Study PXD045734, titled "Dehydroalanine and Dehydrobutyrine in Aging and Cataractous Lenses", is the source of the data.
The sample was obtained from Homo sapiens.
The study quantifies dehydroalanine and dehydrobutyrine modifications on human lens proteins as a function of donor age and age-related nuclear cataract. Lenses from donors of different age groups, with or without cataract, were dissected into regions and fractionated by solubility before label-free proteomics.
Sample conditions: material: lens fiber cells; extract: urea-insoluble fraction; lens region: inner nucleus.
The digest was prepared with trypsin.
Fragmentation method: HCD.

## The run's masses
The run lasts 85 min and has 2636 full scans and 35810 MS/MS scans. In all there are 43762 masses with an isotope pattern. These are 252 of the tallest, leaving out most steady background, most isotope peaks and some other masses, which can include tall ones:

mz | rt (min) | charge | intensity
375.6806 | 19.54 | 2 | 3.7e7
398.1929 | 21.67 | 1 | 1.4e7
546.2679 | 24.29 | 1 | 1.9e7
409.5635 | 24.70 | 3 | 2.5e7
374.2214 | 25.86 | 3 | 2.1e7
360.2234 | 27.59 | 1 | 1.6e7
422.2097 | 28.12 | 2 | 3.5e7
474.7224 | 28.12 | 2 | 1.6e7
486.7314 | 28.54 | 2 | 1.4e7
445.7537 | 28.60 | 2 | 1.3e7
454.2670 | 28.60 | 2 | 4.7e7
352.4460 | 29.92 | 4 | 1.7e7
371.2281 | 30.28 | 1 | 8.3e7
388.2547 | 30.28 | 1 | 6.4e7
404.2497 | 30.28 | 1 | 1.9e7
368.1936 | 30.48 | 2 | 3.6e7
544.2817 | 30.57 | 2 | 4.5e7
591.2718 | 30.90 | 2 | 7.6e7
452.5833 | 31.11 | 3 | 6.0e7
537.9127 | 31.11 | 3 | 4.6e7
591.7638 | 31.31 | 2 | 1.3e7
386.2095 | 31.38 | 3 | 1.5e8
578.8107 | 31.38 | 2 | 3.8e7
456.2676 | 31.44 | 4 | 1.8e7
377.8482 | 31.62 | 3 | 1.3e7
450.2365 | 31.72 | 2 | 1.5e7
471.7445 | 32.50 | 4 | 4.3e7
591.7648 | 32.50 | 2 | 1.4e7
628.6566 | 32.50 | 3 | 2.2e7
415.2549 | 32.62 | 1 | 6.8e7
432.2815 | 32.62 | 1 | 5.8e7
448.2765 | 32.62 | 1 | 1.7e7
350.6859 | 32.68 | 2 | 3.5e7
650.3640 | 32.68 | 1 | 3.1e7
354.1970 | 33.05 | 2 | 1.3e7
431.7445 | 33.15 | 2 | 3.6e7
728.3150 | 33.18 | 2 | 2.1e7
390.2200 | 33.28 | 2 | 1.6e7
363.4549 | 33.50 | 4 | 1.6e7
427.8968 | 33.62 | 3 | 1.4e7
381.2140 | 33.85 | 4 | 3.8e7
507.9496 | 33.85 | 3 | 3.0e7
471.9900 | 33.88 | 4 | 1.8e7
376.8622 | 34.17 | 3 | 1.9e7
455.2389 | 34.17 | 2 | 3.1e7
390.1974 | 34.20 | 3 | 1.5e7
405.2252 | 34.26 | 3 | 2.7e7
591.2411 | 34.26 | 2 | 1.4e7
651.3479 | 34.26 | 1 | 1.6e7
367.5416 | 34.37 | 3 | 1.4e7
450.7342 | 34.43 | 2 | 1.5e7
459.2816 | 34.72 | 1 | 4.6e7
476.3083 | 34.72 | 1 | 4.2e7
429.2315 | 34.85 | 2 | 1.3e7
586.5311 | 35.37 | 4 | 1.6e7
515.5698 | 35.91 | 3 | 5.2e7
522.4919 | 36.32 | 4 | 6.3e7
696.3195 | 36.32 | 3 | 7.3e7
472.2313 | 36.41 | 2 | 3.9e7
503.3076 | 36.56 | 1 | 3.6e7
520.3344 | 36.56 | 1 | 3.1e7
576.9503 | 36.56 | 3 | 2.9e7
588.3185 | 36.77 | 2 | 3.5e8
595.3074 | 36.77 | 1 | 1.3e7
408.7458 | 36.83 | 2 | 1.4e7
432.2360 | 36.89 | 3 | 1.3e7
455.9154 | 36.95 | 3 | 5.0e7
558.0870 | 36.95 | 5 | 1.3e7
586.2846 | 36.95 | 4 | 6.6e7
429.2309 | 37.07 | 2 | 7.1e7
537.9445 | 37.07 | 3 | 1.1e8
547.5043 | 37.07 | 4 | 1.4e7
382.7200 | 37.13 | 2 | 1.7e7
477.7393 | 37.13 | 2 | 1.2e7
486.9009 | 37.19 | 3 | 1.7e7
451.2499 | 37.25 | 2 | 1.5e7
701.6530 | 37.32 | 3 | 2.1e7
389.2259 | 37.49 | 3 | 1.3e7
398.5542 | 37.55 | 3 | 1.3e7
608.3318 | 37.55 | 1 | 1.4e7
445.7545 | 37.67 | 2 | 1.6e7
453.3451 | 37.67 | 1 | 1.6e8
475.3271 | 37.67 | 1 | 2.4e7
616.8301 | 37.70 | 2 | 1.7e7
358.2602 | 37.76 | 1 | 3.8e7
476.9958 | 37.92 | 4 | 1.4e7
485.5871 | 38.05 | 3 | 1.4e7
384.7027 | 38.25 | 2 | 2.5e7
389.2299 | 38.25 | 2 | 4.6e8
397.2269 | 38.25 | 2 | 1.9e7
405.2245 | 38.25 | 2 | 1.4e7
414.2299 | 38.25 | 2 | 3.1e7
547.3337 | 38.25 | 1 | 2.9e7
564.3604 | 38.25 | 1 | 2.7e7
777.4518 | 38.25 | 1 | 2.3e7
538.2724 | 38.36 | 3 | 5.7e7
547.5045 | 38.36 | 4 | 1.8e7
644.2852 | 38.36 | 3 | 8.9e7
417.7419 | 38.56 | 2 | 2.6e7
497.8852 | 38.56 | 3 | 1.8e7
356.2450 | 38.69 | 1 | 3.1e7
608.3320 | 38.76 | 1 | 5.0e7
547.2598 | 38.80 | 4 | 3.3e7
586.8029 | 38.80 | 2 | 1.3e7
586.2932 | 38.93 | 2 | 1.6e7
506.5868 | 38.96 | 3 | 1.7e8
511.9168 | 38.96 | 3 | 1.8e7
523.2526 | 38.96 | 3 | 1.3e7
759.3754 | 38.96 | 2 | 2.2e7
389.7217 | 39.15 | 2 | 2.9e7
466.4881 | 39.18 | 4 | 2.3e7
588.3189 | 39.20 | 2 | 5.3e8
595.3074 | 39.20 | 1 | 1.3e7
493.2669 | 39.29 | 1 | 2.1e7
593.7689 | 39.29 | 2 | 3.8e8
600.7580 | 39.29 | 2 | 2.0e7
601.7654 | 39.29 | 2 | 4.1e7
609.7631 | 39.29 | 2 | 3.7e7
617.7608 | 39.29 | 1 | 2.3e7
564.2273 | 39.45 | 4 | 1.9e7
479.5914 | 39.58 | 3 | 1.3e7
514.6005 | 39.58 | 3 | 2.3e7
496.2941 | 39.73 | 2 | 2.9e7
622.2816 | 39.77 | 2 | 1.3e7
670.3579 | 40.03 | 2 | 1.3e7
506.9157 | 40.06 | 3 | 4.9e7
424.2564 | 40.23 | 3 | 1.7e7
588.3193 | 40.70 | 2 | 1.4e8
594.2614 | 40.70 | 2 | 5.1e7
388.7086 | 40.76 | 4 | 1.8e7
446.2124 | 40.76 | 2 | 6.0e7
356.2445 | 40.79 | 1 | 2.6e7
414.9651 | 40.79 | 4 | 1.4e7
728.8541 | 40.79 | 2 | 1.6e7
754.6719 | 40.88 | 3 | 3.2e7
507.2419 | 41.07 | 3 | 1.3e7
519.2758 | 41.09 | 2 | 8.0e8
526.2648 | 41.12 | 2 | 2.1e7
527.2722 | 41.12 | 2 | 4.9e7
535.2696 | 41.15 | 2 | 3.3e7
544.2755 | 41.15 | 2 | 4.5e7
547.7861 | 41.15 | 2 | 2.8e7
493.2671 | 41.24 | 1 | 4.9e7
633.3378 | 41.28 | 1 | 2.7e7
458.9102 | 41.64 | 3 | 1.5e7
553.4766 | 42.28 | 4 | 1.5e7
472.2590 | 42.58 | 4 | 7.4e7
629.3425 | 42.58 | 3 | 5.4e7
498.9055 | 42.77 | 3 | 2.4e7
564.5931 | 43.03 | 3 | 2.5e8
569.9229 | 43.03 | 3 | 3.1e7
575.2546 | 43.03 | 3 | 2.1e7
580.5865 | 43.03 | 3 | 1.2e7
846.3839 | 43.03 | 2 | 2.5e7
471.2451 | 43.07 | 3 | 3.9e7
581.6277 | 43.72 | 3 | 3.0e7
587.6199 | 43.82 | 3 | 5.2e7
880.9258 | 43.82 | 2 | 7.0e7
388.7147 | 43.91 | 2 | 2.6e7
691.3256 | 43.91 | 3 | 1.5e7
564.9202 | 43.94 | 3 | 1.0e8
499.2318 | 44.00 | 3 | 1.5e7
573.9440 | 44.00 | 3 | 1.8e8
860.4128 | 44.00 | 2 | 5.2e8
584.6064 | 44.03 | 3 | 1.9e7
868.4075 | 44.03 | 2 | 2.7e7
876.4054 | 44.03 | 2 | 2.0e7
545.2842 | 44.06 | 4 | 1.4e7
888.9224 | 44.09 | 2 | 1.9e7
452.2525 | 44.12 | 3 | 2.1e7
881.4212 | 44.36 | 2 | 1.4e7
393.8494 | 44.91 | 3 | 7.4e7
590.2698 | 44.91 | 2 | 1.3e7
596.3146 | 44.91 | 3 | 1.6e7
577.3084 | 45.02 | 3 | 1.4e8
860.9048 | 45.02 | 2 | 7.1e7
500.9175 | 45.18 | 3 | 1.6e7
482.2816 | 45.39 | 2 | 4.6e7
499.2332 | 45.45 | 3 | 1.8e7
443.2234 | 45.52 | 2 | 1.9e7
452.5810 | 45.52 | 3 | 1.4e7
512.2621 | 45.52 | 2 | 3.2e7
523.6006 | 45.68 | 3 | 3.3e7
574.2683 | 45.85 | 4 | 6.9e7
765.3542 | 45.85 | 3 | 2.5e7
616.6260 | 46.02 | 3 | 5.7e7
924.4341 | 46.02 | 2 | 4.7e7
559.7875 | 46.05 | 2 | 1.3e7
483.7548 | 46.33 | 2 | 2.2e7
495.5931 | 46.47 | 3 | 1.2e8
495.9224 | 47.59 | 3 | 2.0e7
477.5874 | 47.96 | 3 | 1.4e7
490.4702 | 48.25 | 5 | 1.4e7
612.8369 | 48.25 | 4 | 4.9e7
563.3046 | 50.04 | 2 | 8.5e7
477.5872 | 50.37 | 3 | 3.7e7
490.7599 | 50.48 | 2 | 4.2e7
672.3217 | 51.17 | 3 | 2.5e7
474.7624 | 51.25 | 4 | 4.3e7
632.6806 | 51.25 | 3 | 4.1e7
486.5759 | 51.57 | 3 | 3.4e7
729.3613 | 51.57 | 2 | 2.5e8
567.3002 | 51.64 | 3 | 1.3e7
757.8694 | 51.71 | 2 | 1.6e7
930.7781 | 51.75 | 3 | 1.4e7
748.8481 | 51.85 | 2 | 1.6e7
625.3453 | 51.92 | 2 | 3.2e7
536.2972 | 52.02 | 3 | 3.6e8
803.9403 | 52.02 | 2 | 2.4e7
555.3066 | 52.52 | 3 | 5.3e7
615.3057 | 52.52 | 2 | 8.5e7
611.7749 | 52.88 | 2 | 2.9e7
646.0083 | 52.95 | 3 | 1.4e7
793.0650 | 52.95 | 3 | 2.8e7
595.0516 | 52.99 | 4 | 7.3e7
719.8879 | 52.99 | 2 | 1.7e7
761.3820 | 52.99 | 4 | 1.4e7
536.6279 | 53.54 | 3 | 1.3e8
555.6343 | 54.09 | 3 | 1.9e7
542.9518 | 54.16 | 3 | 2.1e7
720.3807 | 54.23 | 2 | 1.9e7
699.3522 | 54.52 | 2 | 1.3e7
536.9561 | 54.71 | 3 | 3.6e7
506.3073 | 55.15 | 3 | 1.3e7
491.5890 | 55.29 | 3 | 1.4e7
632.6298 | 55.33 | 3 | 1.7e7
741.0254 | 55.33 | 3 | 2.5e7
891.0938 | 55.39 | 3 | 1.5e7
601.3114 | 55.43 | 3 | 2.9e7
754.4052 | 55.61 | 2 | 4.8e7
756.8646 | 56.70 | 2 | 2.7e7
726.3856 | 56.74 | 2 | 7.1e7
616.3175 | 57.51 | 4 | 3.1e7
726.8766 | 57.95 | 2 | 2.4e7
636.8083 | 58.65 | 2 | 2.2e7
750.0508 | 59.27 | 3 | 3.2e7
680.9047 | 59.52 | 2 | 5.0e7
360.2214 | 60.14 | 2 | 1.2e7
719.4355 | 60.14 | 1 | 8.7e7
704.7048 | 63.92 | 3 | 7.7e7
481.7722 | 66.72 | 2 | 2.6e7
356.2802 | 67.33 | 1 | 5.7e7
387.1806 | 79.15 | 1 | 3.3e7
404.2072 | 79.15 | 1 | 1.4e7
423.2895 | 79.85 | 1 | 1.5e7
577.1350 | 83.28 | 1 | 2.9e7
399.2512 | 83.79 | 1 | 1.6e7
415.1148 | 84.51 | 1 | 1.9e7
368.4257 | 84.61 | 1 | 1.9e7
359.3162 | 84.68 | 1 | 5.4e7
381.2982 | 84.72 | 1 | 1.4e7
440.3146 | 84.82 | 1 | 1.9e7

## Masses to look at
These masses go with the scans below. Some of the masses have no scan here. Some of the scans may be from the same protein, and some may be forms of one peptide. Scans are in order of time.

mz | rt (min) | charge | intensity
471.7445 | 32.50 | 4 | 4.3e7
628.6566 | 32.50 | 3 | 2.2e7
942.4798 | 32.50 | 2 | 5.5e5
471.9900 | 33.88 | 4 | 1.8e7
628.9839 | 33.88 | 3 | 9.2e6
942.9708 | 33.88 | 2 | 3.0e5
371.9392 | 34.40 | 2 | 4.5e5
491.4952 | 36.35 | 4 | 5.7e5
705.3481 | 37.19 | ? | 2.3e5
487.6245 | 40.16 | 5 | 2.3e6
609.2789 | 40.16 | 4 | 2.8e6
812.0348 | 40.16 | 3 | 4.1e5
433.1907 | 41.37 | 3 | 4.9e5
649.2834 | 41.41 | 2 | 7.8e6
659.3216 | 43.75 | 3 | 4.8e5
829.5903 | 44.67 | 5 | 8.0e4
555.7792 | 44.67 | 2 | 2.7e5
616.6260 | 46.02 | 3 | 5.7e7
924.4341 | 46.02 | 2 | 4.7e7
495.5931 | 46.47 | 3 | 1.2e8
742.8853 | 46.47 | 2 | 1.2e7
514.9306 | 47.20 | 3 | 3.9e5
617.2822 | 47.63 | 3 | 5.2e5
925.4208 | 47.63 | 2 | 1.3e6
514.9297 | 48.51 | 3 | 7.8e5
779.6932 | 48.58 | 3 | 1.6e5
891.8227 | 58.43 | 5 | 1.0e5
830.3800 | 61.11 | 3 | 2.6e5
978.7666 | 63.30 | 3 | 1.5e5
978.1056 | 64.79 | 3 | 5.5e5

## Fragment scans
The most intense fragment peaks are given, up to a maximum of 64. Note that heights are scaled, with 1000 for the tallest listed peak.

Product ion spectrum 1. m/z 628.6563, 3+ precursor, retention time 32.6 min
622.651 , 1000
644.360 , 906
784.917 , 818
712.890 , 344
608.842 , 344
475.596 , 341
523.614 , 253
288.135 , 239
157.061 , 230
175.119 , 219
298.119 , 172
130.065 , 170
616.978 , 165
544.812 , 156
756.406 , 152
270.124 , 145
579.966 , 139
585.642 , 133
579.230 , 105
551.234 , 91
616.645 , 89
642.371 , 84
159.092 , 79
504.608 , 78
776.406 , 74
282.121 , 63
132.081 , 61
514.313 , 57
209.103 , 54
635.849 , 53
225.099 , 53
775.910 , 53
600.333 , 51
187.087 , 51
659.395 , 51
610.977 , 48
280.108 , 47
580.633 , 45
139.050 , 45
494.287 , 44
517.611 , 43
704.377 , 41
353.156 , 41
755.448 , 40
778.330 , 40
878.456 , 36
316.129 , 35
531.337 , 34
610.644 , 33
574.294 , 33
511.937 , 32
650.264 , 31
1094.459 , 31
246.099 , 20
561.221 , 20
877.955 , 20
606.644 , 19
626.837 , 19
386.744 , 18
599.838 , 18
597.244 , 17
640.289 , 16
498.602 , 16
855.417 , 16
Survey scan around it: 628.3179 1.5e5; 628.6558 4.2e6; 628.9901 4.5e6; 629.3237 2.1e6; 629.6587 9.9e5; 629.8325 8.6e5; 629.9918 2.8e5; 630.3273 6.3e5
ID: EWGSHAQTSQIQSIRR - 0.99
From: Beta-crystallin A3 (CRYBA1, P05813)
Matched peaks: 159.092 imm W; 175.119 y1+; 209.103 int. HA; 225.099 int. SH; 282.121 int. GSH; 288.135 a2+; 298.119 b2-H2O+; 316.129 b2+; 353.156 int. GSHA; 386.744 y6++; 494.287 y8++; 504.608 y13+++; 514.313 y4-NH3+; 523.614 y14+++; 531.337 y4+; 544.812 y9++; 579.230 b5-H2O+; 585.642 y15+++; 597.244 b5+; 599.838 y10-H2O++; 600.333 y10-NH3++; 608.842 y10++; 622.651 precursor-H2O+++; 635.849 y11-NH3++; 642.371 y5-NH3+; 644.360 y11++; 650.264 b6-H2O+; 659.395 y5+; 704.377 y12-NH3++; 712.890 y12++; 755.448 y6-NH3+; 756.406 y13++; 775.910 y14-H2O++; 776.406 y14-NH3++; 778.330 b7-H2O+; 784.917 y14++; 855.417 b15++; 877.955 y15++; 878.456 y15++ isotope; 1094.459 b10-H2O+

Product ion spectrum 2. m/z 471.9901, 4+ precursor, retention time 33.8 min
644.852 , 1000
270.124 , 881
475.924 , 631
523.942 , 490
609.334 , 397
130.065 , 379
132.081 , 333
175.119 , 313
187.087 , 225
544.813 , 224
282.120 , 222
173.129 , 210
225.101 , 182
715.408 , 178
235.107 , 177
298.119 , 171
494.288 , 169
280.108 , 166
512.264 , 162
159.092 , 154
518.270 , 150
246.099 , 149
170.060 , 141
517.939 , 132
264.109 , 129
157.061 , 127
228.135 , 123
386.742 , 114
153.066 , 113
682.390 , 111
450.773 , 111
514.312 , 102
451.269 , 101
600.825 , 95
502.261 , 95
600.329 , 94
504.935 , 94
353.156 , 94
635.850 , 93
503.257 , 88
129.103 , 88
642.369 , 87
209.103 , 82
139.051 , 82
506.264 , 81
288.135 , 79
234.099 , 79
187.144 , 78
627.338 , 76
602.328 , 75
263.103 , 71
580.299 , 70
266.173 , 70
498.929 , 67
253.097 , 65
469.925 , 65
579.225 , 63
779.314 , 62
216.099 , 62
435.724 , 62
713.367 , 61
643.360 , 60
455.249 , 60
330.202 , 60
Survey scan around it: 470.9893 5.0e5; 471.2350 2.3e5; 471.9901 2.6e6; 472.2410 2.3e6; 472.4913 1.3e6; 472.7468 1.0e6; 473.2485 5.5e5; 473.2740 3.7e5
Against scan 1, this peptide measures about 0.98 Da heavier. Shared peaks include that scan's y1+, y6++, y8++ and y9++. Moved by the same mass, divided by the ion's charge: that scan's y10++ to 609.334, y11++ to 644.852, y13+++ to 504.935, y14+++ to 523.942.
ID: EWGSHAQ[+0.9840]TSQIQSIRR - 0.99
From: Beta-crystallin A3 (CRYBA1, P05813)
Matched peaks: 159.092 imm W; 175.119 y1+; 209.103 int. HA; 216.099 int. SQ; 264.109 int. GSH-H2O; 266.173 y4++; 282.120 int. GSH; 288.135 a2+; 298.119 b2-H2O+; 330.202 y5++; 353.156 int. GSHA; 386.742 y6++; 450.773 y7++; 475.924 y12+++; 494.288 y8++; 504.935 y13+++; 514.312 y4-NH3+; 523.942 y14+++; 544.813 y9++; 600.329 y10-H2O++; 600.825 y10-NH3++; 609.334 y10++; 635.850 y11-H2O++; 642.369 y5-NH3+; 644.852 y11++; 779.314 b7-H2O+

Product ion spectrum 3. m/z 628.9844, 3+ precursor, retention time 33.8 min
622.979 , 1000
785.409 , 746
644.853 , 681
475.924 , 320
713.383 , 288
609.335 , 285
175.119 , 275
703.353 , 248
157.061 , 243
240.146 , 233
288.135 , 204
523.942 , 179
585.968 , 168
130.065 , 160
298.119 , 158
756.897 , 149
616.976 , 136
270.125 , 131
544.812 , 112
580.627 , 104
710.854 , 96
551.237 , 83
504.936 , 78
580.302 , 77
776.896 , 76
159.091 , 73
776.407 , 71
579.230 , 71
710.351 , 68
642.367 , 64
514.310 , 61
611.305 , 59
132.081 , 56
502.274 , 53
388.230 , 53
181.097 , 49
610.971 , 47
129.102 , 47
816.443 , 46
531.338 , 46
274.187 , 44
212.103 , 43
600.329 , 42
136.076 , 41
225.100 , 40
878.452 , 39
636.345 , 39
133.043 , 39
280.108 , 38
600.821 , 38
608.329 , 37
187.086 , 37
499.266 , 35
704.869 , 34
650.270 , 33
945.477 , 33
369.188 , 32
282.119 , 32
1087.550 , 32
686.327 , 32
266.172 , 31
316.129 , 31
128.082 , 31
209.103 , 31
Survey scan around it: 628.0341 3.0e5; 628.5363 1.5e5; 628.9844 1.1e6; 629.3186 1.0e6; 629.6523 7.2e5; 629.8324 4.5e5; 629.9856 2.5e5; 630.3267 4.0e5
Same neutral mass as scan 2, at another charge and at about the same time. Shared peaks include that scan's y1+, y4++, y9++, y10++, y11++, y13+++ and y14+++.
ID: EWGSHAQ[+0.9840]TSQIQSIRR - 0.90; EWGSHAQTSQ[+0.9840]IQSIRR - 0.05
Localization is not certain.
From: Beta-crystallin A3 (CRYBA1, P05813)
Matched peaks under the best match: 159.091 imm W; 175.119 y1+; 209.103 int. HA; 225.100 int. SH; 266.172 y4++; 282.119 int. GSH; 288.135 a2+; 298.119 b2-H2O+; 316.129 b2+; 504.936 y13+++; 514.310 y4-NH3+; 523.942 y14+++; 531.338 y4+; 544.812 y9++; 579.230 b5-H2O+; 585.968 y15+++; 600.329 y10-H2O++; 600.821 y10-NH3++; 609.335 y10++; 622.979 precursor-H2O+++; 636.345 y11-NH3++; 642.367 y5-NH3+; 644.853 y11++; 650.270 b6-H2O+; 704.869 y12-NH3++; 713.383 y12++; 756.897 y13++; 776.407 y14-H2O++; 776.896 y14-NH3++; 785.409 y14++; 878.452 y15++

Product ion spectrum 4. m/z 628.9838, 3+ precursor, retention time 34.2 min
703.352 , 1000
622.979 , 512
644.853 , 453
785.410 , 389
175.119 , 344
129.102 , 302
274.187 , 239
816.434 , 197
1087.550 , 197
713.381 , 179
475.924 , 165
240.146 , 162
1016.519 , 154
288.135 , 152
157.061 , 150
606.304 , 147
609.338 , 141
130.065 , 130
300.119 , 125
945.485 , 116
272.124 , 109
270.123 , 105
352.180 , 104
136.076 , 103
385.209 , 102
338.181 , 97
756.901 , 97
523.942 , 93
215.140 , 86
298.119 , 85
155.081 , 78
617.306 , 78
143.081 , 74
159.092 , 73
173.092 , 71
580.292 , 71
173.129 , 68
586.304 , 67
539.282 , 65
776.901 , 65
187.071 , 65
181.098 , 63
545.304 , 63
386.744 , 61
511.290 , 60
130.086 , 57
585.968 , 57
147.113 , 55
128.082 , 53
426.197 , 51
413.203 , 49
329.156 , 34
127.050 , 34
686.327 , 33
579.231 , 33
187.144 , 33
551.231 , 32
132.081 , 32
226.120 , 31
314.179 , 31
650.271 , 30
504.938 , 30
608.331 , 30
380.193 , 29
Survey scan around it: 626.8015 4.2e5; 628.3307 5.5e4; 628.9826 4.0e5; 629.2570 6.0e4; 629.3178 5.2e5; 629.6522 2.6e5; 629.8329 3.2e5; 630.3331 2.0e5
Same neutral mass as scan 2, at another charge and at about the same time. A modification may sit on another residue here, which would move the fragments between the two sites. The peaks in common include scan 2's y1+, y6++, y10++, y11++, y13+++ and y14+++.
ID: EWGSHAQTSQ[+0.9840]IQSIRR - 0.85; EWGSHAQTSQIQ[+0.9840]SIRR - 0.10
Localization is not certain.
From: Beta-crystallin A3 (CRYBA1, P05813)
Matched peaks under the best match: 159.092 imm W; 175.119 y1+; 288.135 a2+; 298.119 b2-H2O+; 386.744 y6++; 504.938 y13+++; 523.942 y14+++; 545.304 y9++; 579.231 b5-H2O+; 585.968 y15+++; 586.304 y15+++ isotope; 609.338 y10++; 622.979 precursor-H2O+++; 644.853 y11++; 650.271 b6-H2O+; 713.381 y12++; 756.901 y13++; 776.901 y14-NH3++; 785.410 y14++

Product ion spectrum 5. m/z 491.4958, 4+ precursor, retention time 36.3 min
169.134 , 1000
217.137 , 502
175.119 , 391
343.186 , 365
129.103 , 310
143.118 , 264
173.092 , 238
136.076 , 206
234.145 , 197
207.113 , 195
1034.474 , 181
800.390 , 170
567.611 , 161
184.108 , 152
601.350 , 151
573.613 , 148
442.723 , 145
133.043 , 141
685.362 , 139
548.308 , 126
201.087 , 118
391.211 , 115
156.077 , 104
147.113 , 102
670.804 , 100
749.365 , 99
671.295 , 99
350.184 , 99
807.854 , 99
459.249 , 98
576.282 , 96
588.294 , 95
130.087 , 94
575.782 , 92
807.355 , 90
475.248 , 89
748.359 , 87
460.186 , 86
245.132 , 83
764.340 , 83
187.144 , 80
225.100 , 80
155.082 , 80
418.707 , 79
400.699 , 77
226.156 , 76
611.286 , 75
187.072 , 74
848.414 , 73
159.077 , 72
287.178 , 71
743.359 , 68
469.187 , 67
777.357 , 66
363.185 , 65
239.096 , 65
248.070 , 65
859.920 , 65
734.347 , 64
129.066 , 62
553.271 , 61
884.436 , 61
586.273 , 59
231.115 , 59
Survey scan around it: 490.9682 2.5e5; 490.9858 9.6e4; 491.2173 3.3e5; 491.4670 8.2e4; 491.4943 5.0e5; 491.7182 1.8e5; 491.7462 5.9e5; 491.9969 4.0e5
ID: LMSFRPIC[+57.0215]SANHK[+58.0055]ESK - 0.40
From: Beta-crystallin A3 (CRYBA1, P05813), if the peptide is right
Matched peaks: 129.103 y1-H2O+; 130.087 y1-NH3+; 133.043 imm C(cam); 147.113 y1+; 173.092 y3-H2O++; 217.137 a2+; 234.145 y2+; 245.132 b2+; 363.185 y3+; 391.211 int. SFR; 400.699 y6++; 573.613 y14+++; 734.347 y12-NH3++; 800.390 y6+; 859.920 y14++

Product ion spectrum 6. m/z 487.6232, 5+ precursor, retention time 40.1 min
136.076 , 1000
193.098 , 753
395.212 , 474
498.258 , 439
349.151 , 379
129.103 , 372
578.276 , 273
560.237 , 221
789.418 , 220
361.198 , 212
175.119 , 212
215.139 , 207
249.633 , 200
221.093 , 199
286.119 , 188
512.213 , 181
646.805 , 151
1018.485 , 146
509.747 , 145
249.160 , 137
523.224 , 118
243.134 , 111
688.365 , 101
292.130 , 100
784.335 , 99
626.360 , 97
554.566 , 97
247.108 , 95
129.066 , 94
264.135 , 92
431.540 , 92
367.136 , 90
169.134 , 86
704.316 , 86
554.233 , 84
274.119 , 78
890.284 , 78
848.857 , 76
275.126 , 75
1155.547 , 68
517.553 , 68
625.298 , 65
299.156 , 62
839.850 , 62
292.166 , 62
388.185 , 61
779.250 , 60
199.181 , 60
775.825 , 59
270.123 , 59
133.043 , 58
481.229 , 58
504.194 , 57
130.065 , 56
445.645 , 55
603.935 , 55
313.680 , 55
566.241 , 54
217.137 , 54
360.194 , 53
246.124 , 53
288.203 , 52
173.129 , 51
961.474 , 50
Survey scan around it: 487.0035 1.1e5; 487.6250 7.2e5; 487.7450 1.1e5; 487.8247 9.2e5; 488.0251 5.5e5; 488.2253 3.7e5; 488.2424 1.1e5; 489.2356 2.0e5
ID: GYQYILEC[+57.0215]DHHGGDYKHWR - 0.99
From: Beta-crystallin A3 (CRYBA1, P05813)
Matched peaks: 133.043 imm C(cam); 136.076 imm Y; 175.119 y1+; 193.098 a2+; 215.139 int. LE-CO; 221.093 b2+; 243.134 int. LE; 249.633 y3++; 264.135 int. YQ-CO; 275.126 int. HH; 292.130 int. YQ; 292.166 int. YK; 313.680 y4++; 349.151 b3+; 361.198 y2+; 367.136 int. HGGD; 395.212 y5++; 431.540 y10+++; 498.258 y3+; 509.747 y8++; 512.213 b4+; 523.224 y12+++; 566.241 y13+++; 578.276 y9++; 603.935 y14+++; 625.298 b5+; 646.805 y10++; 704.316 y11++; 775.825 y12-NH3++; 784.335 y12++; 789.418 y5+; 839.850 y13-H2O++; 848.857 y13++; 961.474 y7+; 1018.485 y8+; 1155.547 y9+

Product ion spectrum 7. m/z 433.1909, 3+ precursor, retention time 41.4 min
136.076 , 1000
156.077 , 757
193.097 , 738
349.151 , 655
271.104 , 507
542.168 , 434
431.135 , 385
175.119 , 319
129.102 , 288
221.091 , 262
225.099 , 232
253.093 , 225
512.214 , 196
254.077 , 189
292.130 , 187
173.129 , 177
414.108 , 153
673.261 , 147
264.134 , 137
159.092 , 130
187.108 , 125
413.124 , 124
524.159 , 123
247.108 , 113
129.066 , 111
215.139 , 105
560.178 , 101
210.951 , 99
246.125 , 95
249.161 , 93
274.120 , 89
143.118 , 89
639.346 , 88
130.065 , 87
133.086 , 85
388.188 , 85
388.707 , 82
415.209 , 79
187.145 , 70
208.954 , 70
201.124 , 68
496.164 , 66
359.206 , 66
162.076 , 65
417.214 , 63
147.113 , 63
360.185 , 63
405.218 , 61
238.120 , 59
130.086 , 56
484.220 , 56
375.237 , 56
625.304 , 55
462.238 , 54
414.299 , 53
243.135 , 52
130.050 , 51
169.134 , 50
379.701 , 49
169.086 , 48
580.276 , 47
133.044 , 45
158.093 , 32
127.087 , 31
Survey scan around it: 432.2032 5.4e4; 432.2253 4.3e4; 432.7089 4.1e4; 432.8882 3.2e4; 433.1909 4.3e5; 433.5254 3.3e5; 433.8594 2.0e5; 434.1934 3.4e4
Relative to scan 6, the neutral mass is about 1136.53 Da lighter. Shared peaks include scan 6's b2+, b3+, b4+ and b5+.
ID: GYQYILEC[+57.0215]DH - 0.99
From: Beta-crystallin A3 (CRYBA1, P05813)
Matched peaks: 133.044 imm C(cam); 136.076 imm Y; 156.077 y1+; 193.097 a2+; 215.139 int. LE-CO; 221.091 b2+; 243.135 int. LE; 253.093 y2-H2O+; 264.134 int. YQ-CO; 271.104 y2+; 292.130 int. YQ; 349.151 b3+; 413.124 y3-H2O+; 431.135 y3+; 484.220 a4+; 512.214 b4+; 542.168 y4-H2O+; 560.178 y4+; 625.304 b5+; 673.261 y5+

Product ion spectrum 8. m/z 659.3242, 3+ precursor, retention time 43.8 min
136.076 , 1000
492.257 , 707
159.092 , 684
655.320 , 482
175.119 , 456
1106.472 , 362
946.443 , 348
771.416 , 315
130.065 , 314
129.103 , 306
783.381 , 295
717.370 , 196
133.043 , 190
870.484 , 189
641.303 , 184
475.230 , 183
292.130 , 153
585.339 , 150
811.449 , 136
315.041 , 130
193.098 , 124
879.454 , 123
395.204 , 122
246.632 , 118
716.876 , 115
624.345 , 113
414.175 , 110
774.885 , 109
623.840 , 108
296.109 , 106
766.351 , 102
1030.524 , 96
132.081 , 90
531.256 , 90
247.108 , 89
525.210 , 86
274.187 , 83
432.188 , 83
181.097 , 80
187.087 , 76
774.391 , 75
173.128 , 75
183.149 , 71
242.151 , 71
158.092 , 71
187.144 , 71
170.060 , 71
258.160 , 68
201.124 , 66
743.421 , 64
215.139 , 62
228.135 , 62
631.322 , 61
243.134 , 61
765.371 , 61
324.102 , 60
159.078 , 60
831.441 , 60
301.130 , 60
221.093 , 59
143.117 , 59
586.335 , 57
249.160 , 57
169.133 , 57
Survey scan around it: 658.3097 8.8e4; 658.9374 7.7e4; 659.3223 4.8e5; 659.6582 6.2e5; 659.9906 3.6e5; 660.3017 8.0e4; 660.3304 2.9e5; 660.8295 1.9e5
ID: KIQSGAWVC[+57.0215]YQYPGYR - 0.99
From: Beta-crystallin A3 (CRYBA1, P05813)
Matched peaks: 133.043 imm C(cam); 136.076 imm Y; 158.092 y1-NH3+; 159.092 imm W; 175.119 y1+; 193.098 int. GY-CO; 221.093 int. GY; 242.151 int. IQ; 246.632 y4++; 292.130 int. YQ; 296.109 int. C[+57.0215]Y-CO; 324.102 int. C[+57.0215]Y; 395.204 y3+; 475.230 y4-NH3+; 492.257 y4+; 585.339 b6+; 655.320 y5+; 743.421 a7+; 766.351 y6-NH3+; 771.416 b7+; 783.381 y6+; 870.484 b8+; 946.443 y7+; 1030.524 b9+; 1106.472 y8+

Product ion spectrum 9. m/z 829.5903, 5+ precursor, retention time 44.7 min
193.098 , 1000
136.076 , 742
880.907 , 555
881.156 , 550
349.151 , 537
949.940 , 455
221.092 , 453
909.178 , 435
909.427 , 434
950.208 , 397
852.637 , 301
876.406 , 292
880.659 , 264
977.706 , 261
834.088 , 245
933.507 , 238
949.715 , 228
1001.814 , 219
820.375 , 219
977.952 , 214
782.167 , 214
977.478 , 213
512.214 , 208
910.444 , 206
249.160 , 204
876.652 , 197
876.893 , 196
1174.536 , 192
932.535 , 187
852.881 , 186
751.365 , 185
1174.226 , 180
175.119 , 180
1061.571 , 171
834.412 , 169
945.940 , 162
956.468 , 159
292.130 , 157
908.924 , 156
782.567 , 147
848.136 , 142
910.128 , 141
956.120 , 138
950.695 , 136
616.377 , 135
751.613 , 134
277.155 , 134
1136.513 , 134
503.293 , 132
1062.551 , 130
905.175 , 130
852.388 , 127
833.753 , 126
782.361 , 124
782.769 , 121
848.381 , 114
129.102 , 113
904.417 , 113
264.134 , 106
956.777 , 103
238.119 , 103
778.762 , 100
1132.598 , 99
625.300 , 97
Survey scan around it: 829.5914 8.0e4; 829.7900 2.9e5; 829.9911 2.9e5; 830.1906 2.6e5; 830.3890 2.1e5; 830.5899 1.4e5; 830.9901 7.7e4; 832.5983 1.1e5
Relative to scan 6, this peptide measures about 1709.84 Da heavier. Shared peaks include scan 6's b2+, b3+, b4+, b5+ and y1+.
ID: GYQYILEC[+57.0215]DHHGGDYKHWREWGSHAQTSQ[+0.9840]IQSIR - 0.80
From: Beta-crystallin A3 (CRYBA1, P05813), if the peptide is right
Matched peaks: 136.076 imm Y; 175.119 y1+; 193.098 a2+; 221.092 b2+; 349.151 b3+; 503.293 y4+; 512.214 b4+; 616.377 y5+; 625.300 b5+; 833.753 y20+++; 834.088 y20+++ isotope; 933.507 y8+; 1132.598 y10+

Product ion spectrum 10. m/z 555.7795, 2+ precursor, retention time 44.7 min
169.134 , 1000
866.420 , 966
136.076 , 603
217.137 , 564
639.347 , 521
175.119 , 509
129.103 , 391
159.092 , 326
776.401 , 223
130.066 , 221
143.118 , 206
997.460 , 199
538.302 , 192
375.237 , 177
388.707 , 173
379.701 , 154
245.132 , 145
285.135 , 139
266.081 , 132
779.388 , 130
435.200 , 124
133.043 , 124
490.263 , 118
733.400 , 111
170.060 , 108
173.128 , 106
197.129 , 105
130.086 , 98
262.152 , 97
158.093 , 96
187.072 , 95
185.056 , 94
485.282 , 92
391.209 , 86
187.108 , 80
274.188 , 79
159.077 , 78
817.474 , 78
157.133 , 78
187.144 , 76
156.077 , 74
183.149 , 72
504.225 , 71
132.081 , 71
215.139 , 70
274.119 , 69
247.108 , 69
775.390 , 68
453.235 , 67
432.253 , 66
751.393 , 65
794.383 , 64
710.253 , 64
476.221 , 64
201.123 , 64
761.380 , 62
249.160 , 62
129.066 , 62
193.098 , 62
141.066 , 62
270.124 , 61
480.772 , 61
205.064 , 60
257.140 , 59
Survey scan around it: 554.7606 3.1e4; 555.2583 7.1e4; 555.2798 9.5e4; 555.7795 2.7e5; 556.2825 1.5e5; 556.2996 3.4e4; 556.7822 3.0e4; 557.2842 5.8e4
ID: LMSFRPIC[+57.0215]S - 0.98
From: Beta-crystallin A3 (CRYBA1, P05813)
Matched peaks: 133.043 imm C(cam); 217.137 a2+; 245.132 b2+; 266.081 y2+; 391.209 int. SFR; 476.221 y4+; 761.380 y6-H2O+; 779.388 y6+; 866.420 y7+; 997.460 y8+

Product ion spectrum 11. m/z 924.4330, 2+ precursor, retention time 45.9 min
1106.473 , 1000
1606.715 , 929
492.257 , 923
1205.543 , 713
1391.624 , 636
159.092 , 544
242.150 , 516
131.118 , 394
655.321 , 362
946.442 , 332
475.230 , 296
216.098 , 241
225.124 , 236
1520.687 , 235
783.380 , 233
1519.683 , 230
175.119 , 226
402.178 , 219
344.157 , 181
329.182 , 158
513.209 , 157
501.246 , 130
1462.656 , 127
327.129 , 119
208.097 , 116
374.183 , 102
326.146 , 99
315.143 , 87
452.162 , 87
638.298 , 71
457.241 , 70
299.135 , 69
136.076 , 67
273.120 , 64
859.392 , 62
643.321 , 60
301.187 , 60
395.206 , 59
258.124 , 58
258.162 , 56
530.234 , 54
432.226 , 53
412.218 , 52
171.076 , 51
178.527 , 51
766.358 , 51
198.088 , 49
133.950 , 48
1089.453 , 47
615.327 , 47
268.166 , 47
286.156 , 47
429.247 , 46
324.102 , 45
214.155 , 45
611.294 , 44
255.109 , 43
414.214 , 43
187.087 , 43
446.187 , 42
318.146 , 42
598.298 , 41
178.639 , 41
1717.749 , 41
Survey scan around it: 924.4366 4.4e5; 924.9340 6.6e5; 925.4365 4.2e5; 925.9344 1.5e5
Relative to scan 8, the neutral mass is about 128.10 Da lighter. The peaks in common include that scan's y1+, y3+, y4+, y5+, y6+, y7+ and y8+. Shifted by that mass: scan 8's b6+ to 457.241 (b5+ here), b7+ to 643.321 (b6+ here).
ID: IQSGAWVC[+57.0215]YQYPGYR - 0.99
From: Beta-crystallin A3 (CRYBA1, P05813)
Matched peaks: 136.076 imm Y; 159.092 imm W; 175.119 y1+; 198.088 int. QS-H2O; 214.155 a2+; 216.098 int. QS; 225.124 b2-NH3+; 242.150 b2+; 255.109 int. QSG-H2O; 258.124 int. AW; 258.162 int. WV-CO; 273.120 int. QSG; 286.156 int. WV; 301.187 a3+; 315.143 int. GAW; 318.146 int. YPG; 324.102 int. C[+57.0215]Y; 329.182 b3+; 344.157 int. QSGA; 395.206 y3+; 402.178 int. SGAW; 414.214 int. GAWV; 429.247 a5+; 446.187 int. WVC[+57.0215]; 452.162 int. C[+57.0215]YQ; 457.241 b5+; 475.230 y4-NH3+; 492.257 y4+; 615.327 a6+; 638.298 y5-NH3+; 643.321 b6+; 655.321 y5+; 766.358 y6-NH3+; 783.380 y6+; 946.442 y7+; 1089.453 y8-NH3+; 1106.473 y8+; 1205.543 y9+; 1391.624 y10+; 1462.656 y11+; 1519.683 y12+; 1520.687 y12+ isotope; 1606.715 y13+; 1717.749 y14-NH3+

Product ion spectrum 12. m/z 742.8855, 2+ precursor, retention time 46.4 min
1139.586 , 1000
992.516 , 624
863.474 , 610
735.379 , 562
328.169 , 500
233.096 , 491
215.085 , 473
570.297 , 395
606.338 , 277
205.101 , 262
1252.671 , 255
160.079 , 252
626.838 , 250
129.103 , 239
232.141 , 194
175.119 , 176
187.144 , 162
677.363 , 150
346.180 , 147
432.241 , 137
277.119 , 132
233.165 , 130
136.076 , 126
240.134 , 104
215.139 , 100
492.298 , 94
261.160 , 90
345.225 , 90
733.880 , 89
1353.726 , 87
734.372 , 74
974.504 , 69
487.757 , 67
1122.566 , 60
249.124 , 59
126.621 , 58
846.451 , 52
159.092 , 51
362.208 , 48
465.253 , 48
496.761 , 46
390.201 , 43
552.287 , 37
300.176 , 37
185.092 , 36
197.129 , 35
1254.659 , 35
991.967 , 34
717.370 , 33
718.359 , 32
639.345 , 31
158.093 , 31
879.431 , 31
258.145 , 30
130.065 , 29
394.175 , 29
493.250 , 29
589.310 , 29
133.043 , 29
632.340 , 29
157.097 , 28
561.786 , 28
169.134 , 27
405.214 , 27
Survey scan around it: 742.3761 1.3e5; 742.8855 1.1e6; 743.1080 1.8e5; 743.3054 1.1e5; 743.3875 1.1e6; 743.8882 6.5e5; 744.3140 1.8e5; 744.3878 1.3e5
ID: MTIFEKENFIGR - 0.99
From: Beta-crystallin A3 (CRYBA1, P05813)
Matched peaks: 158.093 y1-NH3+; 175.119 y1+; 187.144 int. TI-CO; 197.129 int. TI-H2O; 205.101 a2+; 215.085 b2-H2O+; 215.139 int. TI; 232.141 y2+; 233.096 b2+; 233.165 int. IF-CO; 240.134 int. EK-H2O; 249.124 int. FE-CO; 258.145 int. EK; 261.160 int. IF; 277.119 int. FE; 328.169 b3-H2O+; 345.225 y3+; 346.180 b3+; 362.208 int. TIF; 390.201 int. IFE; 405.214 int. FEK; 432.241 y7++; 465.253 a4+; 487.757 y8-H2O++; 492.298 y4+; 493.250 b4+; 496.761 y8++; 561.786 y9-NH3++; 570.297 y9++; 589.310 y5-NH3+; 606.338 y5+; 626.838 y10++; 677.363 y11++; 717.370 y6-H2O+; 718.359 y6-NH3+; 733.880 precursor-H2O++; 734.372 precursor-NH3++; 735.379 y6+; 846.451 y7-NH3+; 863.474 y7+; 879.431 b7+; 974.504 y8-H2O+; 992.516 y8+; 1122.566 y9-NH3+; 1139.586 y9+; 1252.671 y10+; 1353.726 y11+

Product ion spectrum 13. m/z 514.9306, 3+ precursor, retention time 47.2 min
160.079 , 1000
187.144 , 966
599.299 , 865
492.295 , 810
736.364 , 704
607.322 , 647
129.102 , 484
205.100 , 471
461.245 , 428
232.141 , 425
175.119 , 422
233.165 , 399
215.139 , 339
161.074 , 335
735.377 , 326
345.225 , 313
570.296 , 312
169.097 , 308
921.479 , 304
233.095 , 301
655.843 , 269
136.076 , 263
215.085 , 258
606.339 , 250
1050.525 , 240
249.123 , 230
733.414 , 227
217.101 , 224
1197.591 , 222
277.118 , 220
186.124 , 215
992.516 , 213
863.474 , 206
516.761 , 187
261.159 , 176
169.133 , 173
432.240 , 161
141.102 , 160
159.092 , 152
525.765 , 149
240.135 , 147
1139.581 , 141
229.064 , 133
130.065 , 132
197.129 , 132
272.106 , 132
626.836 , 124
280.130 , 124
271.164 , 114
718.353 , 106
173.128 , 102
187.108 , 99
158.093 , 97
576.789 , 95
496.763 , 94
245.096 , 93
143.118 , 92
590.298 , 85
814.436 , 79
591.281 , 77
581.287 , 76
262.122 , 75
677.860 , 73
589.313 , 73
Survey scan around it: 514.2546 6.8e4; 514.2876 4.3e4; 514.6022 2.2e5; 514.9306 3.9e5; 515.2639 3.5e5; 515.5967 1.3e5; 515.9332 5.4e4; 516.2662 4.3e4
Compared with scan 12, the neutral mass is about 58.01 Da heavier. Recurring here: that scan's b2+, y1+, y2+, y3+, y4+, y5+ and y6+. Shifted by that mass, divided by the ion's charge: that scan's y7+ to 921.479, y7++ to 461.245, y8+ to 1050.525, y8++ to 525.765, y9+ to 1197.591.
ID: MTIFEK[+58.0055]ENFIGR - 0.70
From: Beta-crystallin A3 (CRYBA1, P05813), if the peptide is right
Matched peaks: 158.093 y1-NH3+; 175.119 y1+; 205.100 a2+; 215.085 b2-H2O+; 232.141 y2+; 233.095 b2+; 345.225 y3+; 461.245 y7++; 492.295 y4+; 516.761 y8-H2O++; 525.765 y8++; 589.313 y5-NH3+; 590.298 y9-H2O++; 599.299 y9++; 606.339 y5+; 655.843 y10++; 718.353 y6-NH3+; 735.377 y6+; 921.479 y7+; 1050.525 y8+; 1197.591 y9+

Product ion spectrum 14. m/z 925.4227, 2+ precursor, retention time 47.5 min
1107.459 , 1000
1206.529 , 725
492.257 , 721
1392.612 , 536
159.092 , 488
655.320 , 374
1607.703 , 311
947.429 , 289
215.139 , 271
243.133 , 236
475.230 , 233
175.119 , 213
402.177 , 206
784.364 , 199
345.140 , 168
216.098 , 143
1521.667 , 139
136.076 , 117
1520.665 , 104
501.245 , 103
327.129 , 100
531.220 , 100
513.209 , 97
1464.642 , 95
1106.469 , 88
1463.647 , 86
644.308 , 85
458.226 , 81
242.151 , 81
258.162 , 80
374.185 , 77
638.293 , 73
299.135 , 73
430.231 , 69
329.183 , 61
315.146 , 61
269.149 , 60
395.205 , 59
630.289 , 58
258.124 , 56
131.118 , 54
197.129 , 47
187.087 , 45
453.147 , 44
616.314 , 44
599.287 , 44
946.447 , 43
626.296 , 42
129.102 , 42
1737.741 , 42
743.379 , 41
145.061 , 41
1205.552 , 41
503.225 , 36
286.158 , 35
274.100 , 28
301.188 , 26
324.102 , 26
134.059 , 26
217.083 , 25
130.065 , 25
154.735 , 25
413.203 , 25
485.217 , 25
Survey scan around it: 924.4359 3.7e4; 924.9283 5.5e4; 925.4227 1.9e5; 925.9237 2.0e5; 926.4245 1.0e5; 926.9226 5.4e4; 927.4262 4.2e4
Compared with scan 11, this peptide measures about 1.98 Da heavier. Shared peaks include that scan's y1+, y3+, y4+ and y5+.
ID: IQ[+0.9840]SGAWVC[+57.0215]YQ[+0.9840]YPGYR - 0.98
From: Beta-crystallin A3 (CRYBA1, P05813)
Matched peaks: 136.076 imm Y; 145.061 int. SG; 159.092 imm W; 175.119 y1+; 215.139 a2+; 216.098 int. SGA; 217.083 int. Q[+0.9840]S; 243.133 b2+; 258.124 int. AW; 258.162 int. WV-CO; 286.158 int. WV; 315.146 int. GAW; 324.102 int. C[+57.0215]Y; 345.140 int. Q[+0.9840]SGA; 395.205 y3+; 402.177 int. SGAW; 430.231 a5+; 453.147 int. C[+57.0215]YQ[+0.9840]; 458.226 b5+; 475.230 y4-NH3+; 492.257 y4+; 616.314 a6+; 626.296 b6-H2O+; 638.293 y5-NH3+; 644.308 b6+; 655.320 y5+; 743.379 b7+; 784.364 y6+; 947.429 y7+; 1107.459 y8+; 1206.529 y9+; 1392.612 y10+; 1463.647 y11+; 1464.642 y11+ isotope; 1520.665 y12+; 1521.667 y12+ isotope; 1607.703 y13+

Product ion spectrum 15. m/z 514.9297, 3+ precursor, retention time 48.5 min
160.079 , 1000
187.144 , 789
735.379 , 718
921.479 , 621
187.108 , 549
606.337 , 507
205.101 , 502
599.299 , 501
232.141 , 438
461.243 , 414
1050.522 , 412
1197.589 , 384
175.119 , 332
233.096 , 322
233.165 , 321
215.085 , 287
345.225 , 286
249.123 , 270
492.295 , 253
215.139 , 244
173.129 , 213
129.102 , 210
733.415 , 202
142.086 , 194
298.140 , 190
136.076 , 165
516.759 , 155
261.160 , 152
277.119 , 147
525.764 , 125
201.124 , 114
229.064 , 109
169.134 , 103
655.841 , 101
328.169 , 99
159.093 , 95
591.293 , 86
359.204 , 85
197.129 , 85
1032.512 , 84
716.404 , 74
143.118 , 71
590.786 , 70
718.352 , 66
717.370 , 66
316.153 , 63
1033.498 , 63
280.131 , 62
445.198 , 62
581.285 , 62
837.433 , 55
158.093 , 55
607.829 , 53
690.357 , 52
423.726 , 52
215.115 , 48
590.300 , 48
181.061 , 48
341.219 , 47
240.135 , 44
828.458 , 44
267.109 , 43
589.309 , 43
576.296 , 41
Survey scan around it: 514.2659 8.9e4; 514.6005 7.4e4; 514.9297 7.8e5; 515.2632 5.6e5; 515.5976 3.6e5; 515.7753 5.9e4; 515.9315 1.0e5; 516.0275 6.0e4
Against scan 12, this peptide measures about 58.01 Da heavier. The peaks in common include scan 12's b2+, y1+, y2+, y3+, y4+, y5+ and y6+. Moved by the same mass, divided by the ion's charge: scan 12's y7+ to 921.479, y7++ to 461.243, y8+ to 1050.522, y8++ to 525.764, y9+ to 1197.589.
ID: MTIFEK[+58.0055]ENFIGR - 0.75
From: Beta-crystallin A3 (CRYBA1, P05813), if the peptide is right
Matched peaks: 158.093 y1-NH3+; 175.119 y1+; 187.144 int. TI-CO; 197.129 int. TI-H2O; 205.101 a2+; 215.085 b2-H2O+; 215.115 y2-NH3+; 215.139 int. TI; 232.141 y2+; 233.096 b2+; 233.165 int. IF-CO; 249.123 int. FE-CO; 261.160 int. IF; 277.119 int. FE; 298.140 int. EK[+58.0055]-H2O; 316.153 int. EK[+58.0055]; 328.169 b3-H2O+; 345.225 y3+; 461.243 y7++; 492.295 y4+; 516.759 y8-H2O++; 525.764 y8++; 589.309 y5-NH3+; 590.300 y9-H2O++; 590.786 y9-NH3++; 591.293 y9-NH3++ isotope; 599.299 y9++; 606.337 y5+; 655.841 y10++; 717.370 y6-H2O+; 718.352 y6-NH3+; 735.379 y6+; 921.479 y7+; 1032.512 y8-H2O+; 1033.498 y8-NH3+; 1050.522 y8+; 1197.589 y9+

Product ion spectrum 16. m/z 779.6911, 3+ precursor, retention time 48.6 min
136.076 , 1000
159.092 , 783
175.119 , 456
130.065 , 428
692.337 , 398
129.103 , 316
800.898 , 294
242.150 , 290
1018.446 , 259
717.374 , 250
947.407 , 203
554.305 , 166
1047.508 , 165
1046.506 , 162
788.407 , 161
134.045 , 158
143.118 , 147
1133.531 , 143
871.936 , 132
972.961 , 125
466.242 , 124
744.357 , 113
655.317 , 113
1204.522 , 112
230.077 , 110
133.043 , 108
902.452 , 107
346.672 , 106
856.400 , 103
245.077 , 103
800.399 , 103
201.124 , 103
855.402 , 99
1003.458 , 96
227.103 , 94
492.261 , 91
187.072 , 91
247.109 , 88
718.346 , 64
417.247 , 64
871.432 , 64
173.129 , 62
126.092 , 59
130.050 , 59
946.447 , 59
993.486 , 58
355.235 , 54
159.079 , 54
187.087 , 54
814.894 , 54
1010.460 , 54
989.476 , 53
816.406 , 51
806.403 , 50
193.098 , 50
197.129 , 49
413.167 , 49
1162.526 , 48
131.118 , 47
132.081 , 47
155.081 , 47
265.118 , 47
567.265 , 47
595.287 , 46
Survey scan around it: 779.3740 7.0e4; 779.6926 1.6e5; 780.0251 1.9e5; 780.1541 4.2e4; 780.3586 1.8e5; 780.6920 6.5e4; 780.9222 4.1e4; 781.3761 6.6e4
ID: [+43.0058]-GEYPRWDAWSGSNAYHIER - 0.75
From: Beta-crystallin A3 (CRYBA1, P05813), if the peptide is right
Matched peaks: 136.076 imm Y; 159.079 int. DA-CO; 159.092 imm W; 175.119 y1+; 187.072 int. DA; 230.077 b2+; 417.247 y3+; 554.305 y4+; 567.265 y10++; 717.374 y5+; 788.407 y6+; 902.452 y7+; 947.407 b7+; 972.961 y16++; 989.476 y8+; 1018.446 b8+; 1046.506 y9+; 1047.508 y9+ isotope; 1133.531 y10+; 1204.522 b9+

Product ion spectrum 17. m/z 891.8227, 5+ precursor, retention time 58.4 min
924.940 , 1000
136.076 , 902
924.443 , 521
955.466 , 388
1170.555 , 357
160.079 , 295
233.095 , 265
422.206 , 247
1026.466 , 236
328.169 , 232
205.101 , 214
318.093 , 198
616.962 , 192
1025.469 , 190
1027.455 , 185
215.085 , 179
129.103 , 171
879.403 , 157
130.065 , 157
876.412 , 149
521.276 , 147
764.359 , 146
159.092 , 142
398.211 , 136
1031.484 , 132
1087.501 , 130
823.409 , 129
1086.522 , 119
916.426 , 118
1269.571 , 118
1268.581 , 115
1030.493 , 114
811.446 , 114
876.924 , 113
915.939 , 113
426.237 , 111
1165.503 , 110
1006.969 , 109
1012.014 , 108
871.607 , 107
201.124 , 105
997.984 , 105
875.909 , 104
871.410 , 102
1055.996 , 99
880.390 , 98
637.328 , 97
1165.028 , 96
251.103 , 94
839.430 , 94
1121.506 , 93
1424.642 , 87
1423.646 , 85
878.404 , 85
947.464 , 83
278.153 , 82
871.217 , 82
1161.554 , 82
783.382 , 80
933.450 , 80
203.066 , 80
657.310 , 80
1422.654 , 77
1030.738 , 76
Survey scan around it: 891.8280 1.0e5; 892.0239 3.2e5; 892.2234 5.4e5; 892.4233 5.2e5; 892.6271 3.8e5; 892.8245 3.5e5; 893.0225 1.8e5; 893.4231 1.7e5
ID: none found

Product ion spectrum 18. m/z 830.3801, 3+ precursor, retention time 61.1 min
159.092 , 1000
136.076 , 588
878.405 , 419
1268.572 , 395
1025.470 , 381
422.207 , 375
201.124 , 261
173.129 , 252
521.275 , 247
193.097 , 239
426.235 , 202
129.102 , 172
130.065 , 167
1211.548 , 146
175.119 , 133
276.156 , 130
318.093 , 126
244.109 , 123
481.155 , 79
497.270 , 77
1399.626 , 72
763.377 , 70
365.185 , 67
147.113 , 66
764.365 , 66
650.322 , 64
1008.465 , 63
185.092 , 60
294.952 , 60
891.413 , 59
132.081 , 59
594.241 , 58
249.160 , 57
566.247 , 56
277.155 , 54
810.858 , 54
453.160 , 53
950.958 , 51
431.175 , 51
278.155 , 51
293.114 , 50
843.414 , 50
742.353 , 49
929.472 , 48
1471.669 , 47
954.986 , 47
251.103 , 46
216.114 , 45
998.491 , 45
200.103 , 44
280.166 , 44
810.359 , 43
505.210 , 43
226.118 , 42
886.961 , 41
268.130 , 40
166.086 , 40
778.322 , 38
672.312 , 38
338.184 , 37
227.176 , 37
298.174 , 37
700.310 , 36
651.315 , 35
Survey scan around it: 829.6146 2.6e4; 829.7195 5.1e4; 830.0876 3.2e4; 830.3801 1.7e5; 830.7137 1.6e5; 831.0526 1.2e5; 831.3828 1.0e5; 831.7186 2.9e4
ID: ISDDYPSLQAMGWFNNEVGSMK - 0.99
From: Beta-crystallin A3 (CRYBA1, P05813)
Matched peaks: 129.102 y1-H2O+; 136.076 imm Y; 147.113 y1+; 159.092 imm W; 173.129 a2+; 185.092 int. PS; 200.103 int. QA; 201.124 b2+; 216.114 int. GW-CO; 244.109 int. GW; 278.155 y2+; 280.166 int. PSL-H2O; 298.174 int. PSL; 318.093 int. SDD; 365.185 y3+; 422.207 y4+; 426.235 int. PSLQ; 431.175 b4+; 481.155 int. SDDY; 497.270 int. PSLQA; 521.275 y5+; 566.247 a5+; 594.241 b5+; 650.322 y6+; 700.310 y12++; 764.365 y7+; 778.322 b7+; 878.405 y8+; 891.413 b8+; 1025.470 y9+; 1211.548 y10+; 1268.572 y11+; 1399.626 y12+

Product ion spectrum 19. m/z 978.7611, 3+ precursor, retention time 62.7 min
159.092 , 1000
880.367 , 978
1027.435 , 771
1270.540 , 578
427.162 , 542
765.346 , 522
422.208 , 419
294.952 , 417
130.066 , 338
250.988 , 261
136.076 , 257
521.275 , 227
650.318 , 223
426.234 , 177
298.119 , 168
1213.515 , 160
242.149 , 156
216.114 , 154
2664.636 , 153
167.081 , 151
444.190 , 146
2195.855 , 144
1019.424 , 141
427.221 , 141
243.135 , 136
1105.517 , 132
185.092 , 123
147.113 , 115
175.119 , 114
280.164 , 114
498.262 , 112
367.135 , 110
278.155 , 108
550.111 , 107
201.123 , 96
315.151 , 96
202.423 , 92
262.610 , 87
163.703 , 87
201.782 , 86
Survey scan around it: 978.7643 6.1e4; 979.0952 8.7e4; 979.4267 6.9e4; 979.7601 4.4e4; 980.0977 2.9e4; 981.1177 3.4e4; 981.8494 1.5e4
Compared with scan 18, this peptide measures about 445.14 Da heavier. Shared peaks include scan 18's y1+, y2+, y4+, y5+ and y6+.
ID: QWEISDDYPSLQAMGWFN[+0.9840]N[+0.9840]EVGSMK - 0.99
From: Beta-crystallin A3 (CRYBA1, P05813)
Matched peaks: 136.076 imm Y; 147.113 y1+; 159.092 imm W; 167.081 int. PS-H2O; 185.092 int. PS; 201.123 int. IS; 242.149 int. LQ; 243.135 int. EI; 278.155 y2+; 298.119 b2-NH3+; 315.151 b2+; 422.208 y4+; 426.234 int. PSLQ; 427.162 b3-NH3+; 444.190 b3+; 521.275 y5+; 650.318 y6+; 765.346 y7+; 880.367 y8+; 1019.424 b8-H2O+; 1027.435 y9+; 1213.515 y10+; 1270.540 y11+

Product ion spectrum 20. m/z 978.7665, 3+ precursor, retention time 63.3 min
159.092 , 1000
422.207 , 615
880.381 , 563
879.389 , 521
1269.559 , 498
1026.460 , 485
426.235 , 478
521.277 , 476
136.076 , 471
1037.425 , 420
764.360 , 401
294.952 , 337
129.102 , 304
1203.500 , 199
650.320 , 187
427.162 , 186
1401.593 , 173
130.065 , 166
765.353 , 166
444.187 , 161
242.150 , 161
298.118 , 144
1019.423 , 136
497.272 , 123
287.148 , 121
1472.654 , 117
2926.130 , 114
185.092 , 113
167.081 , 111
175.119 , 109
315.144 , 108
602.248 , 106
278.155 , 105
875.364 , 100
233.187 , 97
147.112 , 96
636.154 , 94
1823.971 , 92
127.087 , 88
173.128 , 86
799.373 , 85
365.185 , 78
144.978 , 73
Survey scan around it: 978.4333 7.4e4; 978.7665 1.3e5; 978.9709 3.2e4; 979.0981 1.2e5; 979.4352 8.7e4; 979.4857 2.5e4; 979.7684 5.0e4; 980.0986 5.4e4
ID: QWEISDDYPSLQAMGWFN[+0.9840]NEVGSMK picked at isotope +1 - 0.70; QWEISDDYPSLQ[+0.9840]AMGWFN[+0.9840]NEVGSMK - 0.10
Deamidation and a 13C precursor both add about 1 Da.
From: Beta-crystallin A3 (CRYBA1, P05813), if the peptide is right
Matched peaks under the best match: 129.102 y1-H2O+; 136.076 imm Y; 147.112 y1+; 159.092 imm W; 167.081 int. PS-H2O; 185.092 int. PS; 242.150 int. LQ; 278.155 y2+; 287.148 a2+; 298.118 b2-NH3+; 315.144 b2+; 365.185 y3+; 422.207 y4+; 426.235 int. PSLQ; 427.162 b3-NH3+; 444.187 b3+; 497.272 int. PSLQA; 521.277 y5+; 650.320 y6+; 764.360 y7+; 879.389 y8+; 1019.423 b8-H2O+; 1026.460 y9+; 1037.425 b8+; 1203.500 b10-H2O+; 1269.559 y11+

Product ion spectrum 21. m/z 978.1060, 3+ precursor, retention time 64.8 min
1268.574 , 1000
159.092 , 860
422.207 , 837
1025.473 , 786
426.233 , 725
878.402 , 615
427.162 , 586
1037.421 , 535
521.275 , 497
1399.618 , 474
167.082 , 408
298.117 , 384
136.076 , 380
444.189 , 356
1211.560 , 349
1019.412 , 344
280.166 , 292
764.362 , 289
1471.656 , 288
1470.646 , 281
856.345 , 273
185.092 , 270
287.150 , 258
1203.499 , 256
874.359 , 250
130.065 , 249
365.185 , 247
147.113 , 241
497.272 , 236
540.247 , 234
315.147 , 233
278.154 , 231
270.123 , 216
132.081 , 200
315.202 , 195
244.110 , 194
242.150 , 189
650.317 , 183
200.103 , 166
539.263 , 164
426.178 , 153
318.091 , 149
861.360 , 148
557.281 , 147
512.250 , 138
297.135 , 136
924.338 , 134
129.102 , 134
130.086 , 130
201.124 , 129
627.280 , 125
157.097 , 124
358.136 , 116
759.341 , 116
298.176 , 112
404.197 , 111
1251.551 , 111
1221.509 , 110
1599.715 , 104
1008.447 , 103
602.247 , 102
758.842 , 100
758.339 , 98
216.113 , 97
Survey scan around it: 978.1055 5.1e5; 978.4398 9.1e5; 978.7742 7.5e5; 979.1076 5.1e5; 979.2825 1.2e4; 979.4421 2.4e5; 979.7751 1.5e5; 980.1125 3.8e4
Against scan 19, this peptide measures about 1.97 Da lighter. Recurring here: that scan's b2+, b3+, y1+, y2+, y4+, y5+ and y6+. Moved by the same mass: that scan's y8+ to 878.402, y9+ to 1025.473, y10+ to 1211.560, y11+ to 1268.574.
ID: QWEISDDYPSLQAMGWFNNEVGSMK - 0.99
From: Beta-crystallin A3 (CRYBA1, P05813)
Matched peaks: 129.102 y1-H2O+; 130.086 y1-NH3+; 136.076 imm Y; 147.113 y1+; 157.097 int. VG; 159.092 imm W; 167.082 int. PS-H2O; 185.092 int. PS; 200.103 int. QA; 201.124 int. IS; 216.113 int. GW-CO; 242.150 int. LQ; 244.110 int. GW; 278.154 y2+; 280.166 int. PSL-H2O; 287.150 a2+; 297.135 b2-H2O+; 298.117 b2-NH3+; 298.176 int. PSL; 315.147 b2+; 318.091 int. SDD; 358.136 int. NNE; 365.185 y3+; 404.197 y4-H2O+; 422.207 y4+; 426.178 b3-H2O+; 426.233 int. PSLQ; 427.162 b3-NH3+; 444.189 b3+; 497.272 int. PSLQA; 521.275 y5+; 539.263 b4-H2O+; 540.247 b4-NH3+; 627.280 b5-NH3+; 650.317 y6+; 759.341 b6+; 764.362 y7+; 856.345 b7-H2O+; 874.359 b7+; 878.402 y8+; 1008.447 y9-NH3+; 1019.412 b8-H2O+; 1025.473 y9+; 1037.421 b8+; 1203.499 b10-H2O+; 1211.560 y10+; 1221.509 b10+; 1251.551 y11-NH3+; 1268.574 y11+; 1399.618 y12+; 1470.646 y13+; 1471.656 y13+ isotope

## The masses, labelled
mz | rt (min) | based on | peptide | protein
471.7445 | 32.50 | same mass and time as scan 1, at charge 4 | EWGSHAQTSQIQSIRR | CRYBA1
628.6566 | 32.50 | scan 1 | EWGSHAQTSQIQSIRR | CRYBA1
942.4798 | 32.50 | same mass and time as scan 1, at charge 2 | EWGSHAQTSQIQSIRR | CRYBA1
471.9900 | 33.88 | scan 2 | EWGSHAQ[+0.9840]TSQIQSIRR | CRYBA1
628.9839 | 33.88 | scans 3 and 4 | EWGSHAQ[+0.9840]TSQIQSIRR (site uncertain) | CRYBA1
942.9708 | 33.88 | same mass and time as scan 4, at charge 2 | EWGSHAQTSQ[+0.9840]IQSIRR (site uncertain) | CRYBA1
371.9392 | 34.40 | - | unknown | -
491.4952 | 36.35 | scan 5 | LMSFRPIC[+57.0215]SANHK[+58.0055]ESK (only a guess) | CRYBA1, if the peptide is right
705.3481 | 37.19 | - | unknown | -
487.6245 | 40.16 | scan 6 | GYQYILEC[+57.0215]DHHGGDYKHWR | CRYBA1
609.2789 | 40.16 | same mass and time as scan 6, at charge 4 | GYQYILEC[+57.0215]DHHGGDYKHWR | CRYBA1
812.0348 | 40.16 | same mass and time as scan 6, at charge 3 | GYQYILEC[+57.0215]DHHGGDYKHWR | CRYBA1
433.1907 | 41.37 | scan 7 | GYQYILEC[+57.0215]DH | CRYBA1
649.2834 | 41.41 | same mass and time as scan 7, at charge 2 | GYQYILEC[+57.0215]DH | CRYBA1
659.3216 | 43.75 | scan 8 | KIQSGAWVC[+57.0215]YQYPGYR | CRYBA1
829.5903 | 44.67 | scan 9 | GYQYILEC[+57.0215]DHHGGDYKHWREWGSHAQTSQ[+0.9840]IQSIR (uncertain) | CRYBA1, if the peptide is right
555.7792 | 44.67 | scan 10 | LMSFRPIC[+57.0215]S | CRYBA1
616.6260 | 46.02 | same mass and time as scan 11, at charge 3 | IQSGAWVC[+57.0215]YQYPGYR | CRYBA1
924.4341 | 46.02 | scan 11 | IQSGAWVC[+57.0215]YQYPGYR | CRYBA1
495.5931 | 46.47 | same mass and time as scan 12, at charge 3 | MTIFEKENFIGR | CRYBA1
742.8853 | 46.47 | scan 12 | MTIFEKENFIGR | CRYBA1
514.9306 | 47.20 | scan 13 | MTIFEK[+58.0055]ENFIGR (uncertain) | CRYBA1, if the peptide is right
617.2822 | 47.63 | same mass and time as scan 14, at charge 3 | IQ[+0.9840]SGAWVC[+57.0215]YQ[+0.9840]YPGYR | CRYBA1
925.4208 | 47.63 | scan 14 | IQ[+0.9840]SGAWVC[+57.0215]YQ[+0.9840]YPGYR | CRYBA1
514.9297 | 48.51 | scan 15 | MTIFEK[+58.0055]ENFIGR (uncertain) | CRYBA1, if the peptide is right
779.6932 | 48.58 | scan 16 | [+43.0058]-GEYPRWDAWSGSNAYHIER (uncertain) | CRYBA1, if the peptide is right
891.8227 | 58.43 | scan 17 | unknown | -
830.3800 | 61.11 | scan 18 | ISDDYPSLQAMGWFNNEVGSMK | CRYBA1
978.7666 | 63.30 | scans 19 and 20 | QWEISDDYPSLQAMGWFN[+0.9840]N[+0.9840]EVGSMK | CRYBA1
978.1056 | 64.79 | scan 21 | QWEISDDYPSLQAMGWFNNEVGSMK | CRYBA1

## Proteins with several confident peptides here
- Scans 1, 2, 3, 4, 6, 7, 8, 10, 11, 12, 14, 18, 19 and 21: 9 peptides of Beta-crystallin A3 (CRYBA1, P05813). These scans cover residues 110-118 and 126-212 of its 215 residues. Scans 5, 9, 13, 15, 16 and 20 may belong here too.